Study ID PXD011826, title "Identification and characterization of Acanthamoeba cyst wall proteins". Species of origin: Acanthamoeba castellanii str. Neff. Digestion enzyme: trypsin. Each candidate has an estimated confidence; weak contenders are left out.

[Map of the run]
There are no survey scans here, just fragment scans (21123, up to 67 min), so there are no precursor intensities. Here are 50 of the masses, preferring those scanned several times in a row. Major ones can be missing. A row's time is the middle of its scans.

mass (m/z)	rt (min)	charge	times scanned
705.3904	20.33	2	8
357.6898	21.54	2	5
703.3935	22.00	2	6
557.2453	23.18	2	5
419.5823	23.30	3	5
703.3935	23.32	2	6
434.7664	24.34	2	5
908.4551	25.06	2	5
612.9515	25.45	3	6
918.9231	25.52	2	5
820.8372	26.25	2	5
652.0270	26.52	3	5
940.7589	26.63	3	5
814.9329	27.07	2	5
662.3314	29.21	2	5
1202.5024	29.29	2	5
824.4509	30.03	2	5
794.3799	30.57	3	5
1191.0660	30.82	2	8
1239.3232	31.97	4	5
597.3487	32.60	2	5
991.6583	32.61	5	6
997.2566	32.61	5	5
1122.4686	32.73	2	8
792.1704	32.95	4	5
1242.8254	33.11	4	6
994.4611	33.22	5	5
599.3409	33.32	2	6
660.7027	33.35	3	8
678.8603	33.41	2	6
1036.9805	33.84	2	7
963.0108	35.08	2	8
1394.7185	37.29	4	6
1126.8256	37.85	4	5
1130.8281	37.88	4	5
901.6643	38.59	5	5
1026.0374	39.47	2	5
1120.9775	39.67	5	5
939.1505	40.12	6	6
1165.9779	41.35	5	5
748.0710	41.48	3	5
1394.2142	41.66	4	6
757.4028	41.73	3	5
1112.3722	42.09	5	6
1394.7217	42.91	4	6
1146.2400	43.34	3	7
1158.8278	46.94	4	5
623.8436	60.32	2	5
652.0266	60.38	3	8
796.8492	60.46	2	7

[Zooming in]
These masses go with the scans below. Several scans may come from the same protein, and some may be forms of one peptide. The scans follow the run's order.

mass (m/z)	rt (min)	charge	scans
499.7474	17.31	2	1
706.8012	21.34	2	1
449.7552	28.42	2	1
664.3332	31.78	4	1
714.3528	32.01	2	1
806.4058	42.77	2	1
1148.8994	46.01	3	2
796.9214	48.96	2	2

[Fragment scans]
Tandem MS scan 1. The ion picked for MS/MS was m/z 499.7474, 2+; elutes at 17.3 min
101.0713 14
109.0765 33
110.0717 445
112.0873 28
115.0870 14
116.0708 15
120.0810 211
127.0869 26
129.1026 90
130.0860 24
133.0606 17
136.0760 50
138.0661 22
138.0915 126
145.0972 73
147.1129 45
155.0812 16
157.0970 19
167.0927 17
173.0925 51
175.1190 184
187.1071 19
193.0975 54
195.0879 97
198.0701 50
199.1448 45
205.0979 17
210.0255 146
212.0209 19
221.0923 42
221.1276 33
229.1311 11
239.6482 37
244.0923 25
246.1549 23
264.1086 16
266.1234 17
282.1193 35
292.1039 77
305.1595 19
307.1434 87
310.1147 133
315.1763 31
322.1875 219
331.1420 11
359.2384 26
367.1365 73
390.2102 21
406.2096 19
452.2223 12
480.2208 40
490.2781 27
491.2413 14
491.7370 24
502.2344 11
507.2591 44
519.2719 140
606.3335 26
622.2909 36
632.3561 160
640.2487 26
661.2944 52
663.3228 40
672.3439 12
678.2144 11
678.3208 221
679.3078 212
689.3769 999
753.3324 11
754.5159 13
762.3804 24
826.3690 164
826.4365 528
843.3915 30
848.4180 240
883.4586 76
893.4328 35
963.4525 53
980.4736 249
Fragment matches: y1 +R 175.1190, y2 +A 246.1549, y3 +I 359.2384, y4 +C[Carbamidomethyl] 519.2719, y5 +L 632.3561, y6 +G 689.3769, y7 +H 826.4365, y8 +G 883.4586, b3 +DGH 310.1147, b4 +G 367.1365, b5 +L 480.2208, b6 +C[Carbamidomethyl] 640.2487, b7 +I 753.3324, y2-NH3 229.1311, y6-NH3 672.3439, b3-H2O 292.1039, a3 282.1193, a5 452.2223, internal GH-CO 167.0927, internal GH 195.0879, internal GLC[Carbamidomethyl] 331.1420, imm. H 110.0717, imm. R-NH3 112.0873
Possible sequences:
1. DGHGLC[Carbamidomethyl]IAR | 99%
Protein: Uncharacterized protein (ACA1_388690, L8GEA7)

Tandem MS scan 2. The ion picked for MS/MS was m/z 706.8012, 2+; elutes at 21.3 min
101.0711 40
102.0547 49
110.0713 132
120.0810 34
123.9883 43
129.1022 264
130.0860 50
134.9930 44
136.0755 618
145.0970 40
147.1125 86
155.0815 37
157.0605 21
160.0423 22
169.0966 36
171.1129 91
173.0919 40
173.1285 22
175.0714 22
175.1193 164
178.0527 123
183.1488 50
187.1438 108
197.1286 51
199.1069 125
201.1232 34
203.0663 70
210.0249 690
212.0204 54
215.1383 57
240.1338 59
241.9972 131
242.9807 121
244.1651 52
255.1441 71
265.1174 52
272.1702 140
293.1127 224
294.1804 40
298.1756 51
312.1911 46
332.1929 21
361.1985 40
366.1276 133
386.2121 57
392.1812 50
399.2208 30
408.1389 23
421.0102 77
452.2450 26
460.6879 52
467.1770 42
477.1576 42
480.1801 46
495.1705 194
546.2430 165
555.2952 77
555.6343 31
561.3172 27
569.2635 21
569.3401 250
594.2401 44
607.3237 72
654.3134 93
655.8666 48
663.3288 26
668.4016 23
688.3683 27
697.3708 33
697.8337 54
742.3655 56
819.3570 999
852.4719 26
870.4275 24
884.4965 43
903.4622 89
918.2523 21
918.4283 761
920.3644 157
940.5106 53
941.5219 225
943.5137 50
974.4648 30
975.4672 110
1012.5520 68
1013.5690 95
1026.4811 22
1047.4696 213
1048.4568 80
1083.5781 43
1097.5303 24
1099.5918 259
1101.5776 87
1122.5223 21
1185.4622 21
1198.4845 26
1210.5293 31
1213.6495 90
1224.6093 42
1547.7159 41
Fragment matches: y1 +R 175.1193, y2 +P 272.1702, y3 +N 386.2121, y4 +C[Carbamidomethyl] 546.2430, y6 +LC[Carbamidomethyl] 819.3570, y7 +V 918.4283, y8 +E 1047.4696, y9 +Y 1210.5293, b2 +SD 203.0663, b3 +Y 366.1276, b4 +E 495.1705, b5 +V 594.2401, y2-NH3 255.1441, b4-H2O 477.1576, a2 175.0714, a4 467.1770, internal YEV 392.1812, internal DYE 408.1389, imm. E 102.0547, imm. Y 136.0755
Possible sequences:
1. SDYEVLC[Carbamidomethyl]C[Carbamidomethyl]NPR | 99%
Protein: Uncharacterized protein (ACA1_388690, L8GEA7)

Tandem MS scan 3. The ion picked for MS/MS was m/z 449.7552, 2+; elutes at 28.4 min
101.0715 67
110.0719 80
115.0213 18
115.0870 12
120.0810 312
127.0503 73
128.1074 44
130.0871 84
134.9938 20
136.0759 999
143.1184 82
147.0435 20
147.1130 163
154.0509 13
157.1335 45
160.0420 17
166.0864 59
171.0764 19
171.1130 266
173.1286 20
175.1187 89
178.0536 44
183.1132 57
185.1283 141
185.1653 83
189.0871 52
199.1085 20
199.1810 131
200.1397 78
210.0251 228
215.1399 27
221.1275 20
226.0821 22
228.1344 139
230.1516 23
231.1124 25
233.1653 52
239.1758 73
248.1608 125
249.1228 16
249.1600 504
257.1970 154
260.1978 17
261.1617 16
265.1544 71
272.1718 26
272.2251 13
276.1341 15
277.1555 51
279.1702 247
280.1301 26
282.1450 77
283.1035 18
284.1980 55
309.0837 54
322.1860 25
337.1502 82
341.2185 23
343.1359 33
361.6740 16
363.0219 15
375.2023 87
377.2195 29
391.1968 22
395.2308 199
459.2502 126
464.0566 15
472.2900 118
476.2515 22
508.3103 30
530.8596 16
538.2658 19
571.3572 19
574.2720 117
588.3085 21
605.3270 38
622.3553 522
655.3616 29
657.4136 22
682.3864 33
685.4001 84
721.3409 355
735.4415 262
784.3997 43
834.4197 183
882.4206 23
Fragment matches: y1 +K 147.1130, y2 +T 248.1608, y3 +F 395.2308, y4 +L 508.3103, y5 +N 622.3553, y6 +L 735.4415, b2 +YL 277.1555, b3 +N 391.1968, y1-NH3 130.0871, y2-H2O 230.1516, y3-H2O 377.2195, y5-NH3 605.3270, a2 249.1600, internal LN-CO 200.1397, internal FT-CO 221.1275, internal LN 228.1344, internal FT-H2O 231.1124, internal LF-CO 233.1653, internal FT 249.1228, internal LF 261.1617, internal LNL 341.2185, internal NLF 375.2023, internal NLFT 476.2515, imm. F 120.0810, imm. Y 136.0759
Possible sequences:
1. YLNLFTK | 99%
Protein: DNA sliding clamp PCNA (ACA1_369120, L8GYX4)

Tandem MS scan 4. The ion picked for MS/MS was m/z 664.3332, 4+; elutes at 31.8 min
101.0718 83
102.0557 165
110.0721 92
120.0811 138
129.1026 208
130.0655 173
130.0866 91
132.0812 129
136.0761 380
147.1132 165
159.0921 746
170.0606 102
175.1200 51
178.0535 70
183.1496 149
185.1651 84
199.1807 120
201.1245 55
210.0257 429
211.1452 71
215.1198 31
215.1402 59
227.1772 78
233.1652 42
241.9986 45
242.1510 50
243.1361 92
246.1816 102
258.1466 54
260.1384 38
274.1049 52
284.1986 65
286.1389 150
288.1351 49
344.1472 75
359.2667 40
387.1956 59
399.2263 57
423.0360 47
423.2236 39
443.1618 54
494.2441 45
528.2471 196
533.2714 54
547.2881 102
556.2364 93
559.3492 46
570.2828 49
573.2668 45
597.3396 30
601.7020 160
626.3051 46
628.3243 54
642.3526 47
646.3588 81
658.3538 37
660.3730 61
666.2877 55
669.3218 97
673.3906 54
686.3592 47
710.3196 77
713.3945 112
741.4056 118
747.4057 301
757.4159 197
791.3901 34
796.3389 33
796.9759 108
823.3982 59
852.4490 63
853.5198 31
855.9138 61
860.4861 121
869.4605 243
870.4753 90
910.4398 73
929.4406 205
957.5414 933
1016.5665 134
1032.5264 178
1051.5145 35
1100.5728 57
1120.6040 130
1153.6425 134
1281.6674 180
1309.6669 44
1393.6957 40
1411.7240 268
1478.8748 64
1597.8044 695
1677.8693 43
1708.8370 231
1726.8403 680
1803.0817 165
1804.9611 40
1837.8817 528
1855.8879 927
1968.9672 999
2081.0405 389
Fragment matches: y1 +K 147.1132, y2 +V 246.1816, y3 +I 359.2667, y5 +EA 559.3492, y6 +N 673.3906, y9 +SKQ 1016.5665, y10 +H 1153.6425, y12 +EE 1411.7240, y13 +W 1597.8044, y13+++ 533.2714, y14 +E 1726.8403, y15 +E 1855.8879, y16 +L 1968.9672, b2 +WT 288.1351, b5 +DGL 573.2668, b6 +L 686.3592, y1-H2O 129.1026, y1-NH3 130.0866, y14-H2O 1708.8370, y15-H2O 1837.8817, y17-H2O++ 1032.5264, a2 260.1384, a6 658.3538, internal LL-CO 199.1807, internal LE-CO 215.1402, internal LL 227.1772, internal LE 243.1361, internal TDG 274.1049, internal GLL 284.1986, internal DGL 286.1389, internal DGLL 399.2263, imm. Q 101.0718, imm. E 102.0557, imm. H 110.0721, imm. W 159.0921
Possible sequences:
1. WTDGLLLEEWEEHSKQNEAIVK | 99%
Protein: 26S proteasome regulatory complex subunit RPN11, putative (ACA1_073080, L8HDT5)

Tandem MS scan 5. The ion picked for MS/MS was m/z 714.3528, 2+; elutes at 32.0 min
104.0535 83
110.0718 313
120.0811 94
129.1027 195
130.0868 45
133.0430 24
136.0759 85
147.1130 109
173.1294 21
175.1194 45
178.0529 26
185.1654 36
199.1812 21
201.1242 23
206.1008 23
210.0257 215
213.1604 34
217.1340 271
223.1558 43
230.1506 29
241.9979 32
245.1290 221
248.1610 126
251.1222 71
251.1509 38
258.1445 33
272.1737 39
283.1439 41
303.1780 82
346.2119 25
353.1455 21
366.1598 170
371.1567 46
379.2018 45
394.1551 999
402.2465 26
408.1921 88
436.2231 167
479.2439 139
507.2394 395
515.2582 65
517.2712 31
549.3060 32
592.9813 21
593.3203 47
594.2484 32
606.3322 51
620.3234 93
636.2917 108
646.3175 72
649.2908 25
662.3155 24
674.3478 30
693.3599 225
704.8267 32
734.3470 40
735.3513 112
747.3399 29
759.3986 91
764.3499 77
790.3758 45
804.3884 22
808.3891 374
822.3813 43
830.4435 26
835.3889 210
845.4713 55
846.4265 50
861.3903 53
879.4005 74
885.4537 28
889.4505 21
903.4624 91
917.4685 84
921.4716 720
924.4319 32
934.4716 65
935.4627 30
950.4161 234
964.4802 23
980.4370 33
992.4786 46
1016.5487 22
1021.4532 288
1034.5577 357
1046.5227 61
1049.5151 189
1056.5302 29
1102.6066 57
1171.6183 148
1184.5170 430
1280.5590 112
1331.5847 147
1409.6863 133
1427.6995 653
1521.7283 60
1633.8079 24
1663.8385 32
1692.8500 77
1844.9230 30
Fragment matches: y1 +K 147.1130, y2 +T 248.1610, y3 +M 379.2018, y4 +G 436.2231, y5 +I 549.3060, y6 +G 606.3322, y7 +S 693.3599, y8 +D 808.3891, y9 +I 921.4716, y10 +I 1034.5577, y11 +H 1171.6183, b3 +C[Pyro-carbamidomethyl]IH 394.1551, b4 +I 507.2394, b5 +I 620.3234, b6 +D 735.3513, b7 +S 822.3813, b8 +G 879.4005, b10 +IG 1049.5151, y1-H2O 129.1027, y1-NH3 130.0868, y2-H2O 230.1506, y8-H2O 790.3758, y9-H2O 903.4624, y10-H2O 1016.5487, b8-H2O 861.3903, a3 366.1598, a4 479.2439, p 1427.6995, internal IH-CO 223.1558, internal IH 251.1509, internal SGI 258.1445, imm. M 104.0535, imm. H 110.0718
Possible sequences:
1. C[Pyro-carbamidomethyl]IHIIDSGIGMTK | 75%
Protein: Heat shock protein 90 alpha, putative (ACA1_205910, L8H6U2), if the peptide is right

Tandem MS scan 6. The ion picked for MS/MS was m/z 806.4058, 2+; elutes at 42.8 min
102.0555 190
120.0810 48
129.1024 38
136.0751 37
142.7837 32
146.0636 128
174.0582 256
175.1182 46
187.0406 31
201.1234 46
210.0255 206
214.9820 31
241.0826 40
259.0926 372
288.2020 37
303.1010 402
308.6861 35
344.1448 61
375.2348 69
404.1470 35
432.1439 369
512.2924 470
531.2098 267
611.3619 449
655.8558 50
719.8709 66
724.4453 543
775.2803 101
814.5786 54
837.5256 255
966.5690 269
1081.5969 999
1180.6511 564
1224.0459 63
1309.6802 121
Fragment matches: y1 +R 175.1182, y2 +L 288.2020, y3 +S 375.2348, y4 +H 512.2924, y5 +V 611.3619, y6 +I 724.4453, y7 +I 837.5256, y8 +E 966.5690, y9 +D 1081.5969, y10 +V 1180.6511, y12++ +EE 719.8709, b1 +[Acetyl]-M 174.0582, b2 +E 303.1010, b3 +E 432.1439, b4 +V 531.2098, b6 +DE 775.2803, a1 146.0636, a3 404.1470, internal SL 201.1234, internal EE-H2O 241.0826, internal EE 259.0926, internal EVD 344.1448, imm. E 102.0555
Possible sequences:
1. [Acetyl]-MEEVDEIIVHSLR | 99%
Protein: Coiledcoil domain containing protein (ACA1_111090, L8H7P0)

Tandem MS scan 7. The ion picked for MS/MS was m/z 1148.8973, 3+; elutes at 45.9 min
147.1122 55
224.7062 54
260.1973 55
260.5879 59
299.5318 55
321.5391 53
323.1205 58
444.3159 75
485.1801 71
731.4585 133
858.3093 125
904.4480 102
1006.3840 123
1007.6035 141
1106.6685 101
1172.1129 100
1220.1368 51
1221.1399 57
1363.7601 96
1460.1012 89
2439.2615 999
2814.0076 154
Fragment matches: y1 +K 147.1122, y2 +L 260.1973, y4 +AL 444.3159, y7 +SSL 731.4585, y9 +YI 1007.6035, y10 +V 1106.6685, y12 +EQ 1363.7601, y23 2439.2615, y23++ 1220.1368, b10 1006.3840, b5-NH3 485.1801, b9-NH3 858.3093
Possible sequences:
1. QMQGGMGQGMPPPDSPVVDTAEQVYISSLALLK | 90%
Protein: 26S proteasome regulatory complex subunit RPN11, putative (ACA1_073080, L8HDT5)

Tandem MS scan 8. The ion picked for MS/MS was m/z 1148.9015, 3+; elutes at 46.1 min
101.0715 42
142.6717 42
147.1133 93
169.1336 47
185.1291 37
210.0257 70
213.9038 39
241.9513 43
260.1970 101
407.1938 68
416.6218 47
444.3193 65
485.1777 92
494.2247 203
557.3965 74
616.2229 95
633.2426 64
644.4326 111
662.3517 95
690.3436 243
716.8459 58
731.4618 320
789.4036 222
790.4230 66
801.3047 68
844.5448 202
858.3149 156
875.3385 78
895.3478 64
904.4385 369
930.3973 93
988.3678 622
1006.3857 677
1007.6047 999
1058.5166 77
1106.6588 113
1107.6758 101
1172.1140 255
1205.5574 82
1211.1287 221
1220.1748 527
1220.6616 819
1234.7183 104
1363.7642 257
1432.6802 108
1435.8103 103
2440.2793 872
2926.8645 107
The same precursor as scan 7 and at about the same time. Recurring here: that scan's b10, y1, y2, y4, y7, y9, y10 and y12.
Fragment matches: y1 +K 147.1133, y2 +L 260.1970, y4 +AL 444.3193, y5 +L 557.3965, y6 +S 644.4326, y7 +S 731.4618, y8 +I 844.5448, y9 +Y 1007.6047, y10 +V 1106.6588, y11 +Q 1234.7183, y12 +E 1363.7642, y23++ 1220.1748, b6 633.2426, b9 +GQG 875.3385, b10 +M 1006.3857, y23-H2O++ 1211.1287, b5-NH3 485.1777, b6-NH3 616.2229, b8-NH3 801.3047, b9-NH3 858.3149, b10-H2O 988.3678, a1 101.0715, internal LA 185.1291, internal PPPDS 494.2247
Possible sequences:
1. QMQGGMGQGMPPPDSPVVDTAEQVYISSLALLK | 90%
Protein: 26S proteasome regulatory complex subunit RPN11, putative (ACA1_073080, L8HDT5)

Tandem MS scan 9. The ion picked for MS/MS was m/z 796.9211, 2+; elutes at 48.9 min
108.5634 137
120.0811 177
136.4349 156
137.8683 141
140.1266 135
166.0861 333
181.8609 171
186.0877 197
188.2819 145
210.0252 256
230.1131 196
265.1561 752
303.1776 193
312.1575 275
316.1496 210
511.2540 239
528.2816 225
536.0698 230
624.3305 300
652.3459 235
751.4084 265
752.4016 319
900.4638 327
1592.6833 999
Fragment matches: y1 +F 166.0861, y2 +V 265.1561, b2 +NA 186.0877, b5 +TQL 528.2816, b9 900.4638, b5-NH3 511.2540, b6-NH3 624.3305, b8-H2O 751.4084, b8-NH3 752.4016, internal TQ 230.1131, internal DTV 316.1496, imm. F 120.0811
Possible sequences:
1. NATQLLGAMLDTVVF | 90%
Protein: 26S proteasome regulatory complex subunit RPN11, putative (ACA1_073080, L8HDT5)

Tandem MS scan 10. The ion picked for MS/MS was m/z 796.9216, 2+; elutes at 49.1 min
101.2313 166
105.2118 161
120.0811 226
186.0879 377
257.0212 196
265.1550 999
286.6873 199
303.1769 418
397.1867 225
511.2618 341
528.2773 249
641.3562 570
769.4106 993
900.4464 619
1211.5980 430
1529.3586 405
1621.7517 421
The same precursor as scan 9 and at about the same time. Shared peaks include scan 9's b2, b5, b9 and y2.
Fragment matches: y2 +VF 265.1550, b2 +NA 186.0879, b5 +TQL 528.2773, b6 +L 641.3562, b8 +GA 769.4106, b9 +M 900.4464, b4-H2O 397.1867, b12-H2O 1211.5980, imm. F 120.0811
Possible sequences:
1. NATQLLGAMLDTVVF | 90%
Protein: 26S proteasome regulatory complex subunit RPN11, putative (ACA1_073080, L8HDT5)

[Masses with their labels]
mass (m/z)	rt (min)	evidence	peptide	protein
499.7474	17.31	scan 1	DGHGLC[Carbamidomethyl]IAR	Uncharacterized protein (L8GEA7)
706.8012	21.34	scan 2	SDYEVLC[Carbamidomethyl]C[Carbamidomethyl]NPR	Uncharacterized protein (L8GEA7)
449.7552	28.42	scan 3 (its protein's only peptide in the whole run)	YLNLFTK	DNA sliding clamp PCNA (L8GYX4) (rests on one peptide)
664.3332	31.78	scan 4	WTDGLLLEEWEEHSKQNEAIVK	26S proteasome regulatory complex subunit RPN11, putative (L8HDT5)
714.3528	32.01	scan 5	C[Pyro-carbamidomethyl]IHIIDSGIGMTK (uncertain)	Heat shock protein 90 alpha, putative (L8H6U2), if the peptide is right
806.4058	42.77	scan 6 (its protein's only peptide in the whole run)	[Acetyl]-MEEVDEIIVHSLR	Coiledcoil domain containing protein (L8H7P0) (rests on one peptide)
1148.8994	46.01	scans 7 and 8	QMQGGMGQGMPPPDSPVVDTAEQVYISSLALLK	26S proteasome regulatory complex subunit RPN11, putative (L8HDT5)
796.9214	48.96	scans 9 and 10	NATQLLGAMLDTVVF	26S proteasome regulatory complex subunit RPN11, putative (L8HDT5)

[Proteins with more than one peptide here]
- Scans 1 and 2: 2 peptides of Uncharacterized protein (ACA1_388690, L8GEA7). These scans cover residues 62-72 and 100-108 of its 152 residues.
- Scans 4, 7, 8, 9 and 10: 3 peptides of 26S proteasome regulatory complex subunit RPN11, putative (ACA1_073080, L8HDT5). These scans cover residues 10-42, 227-248 and 297-311 of its 311 residues.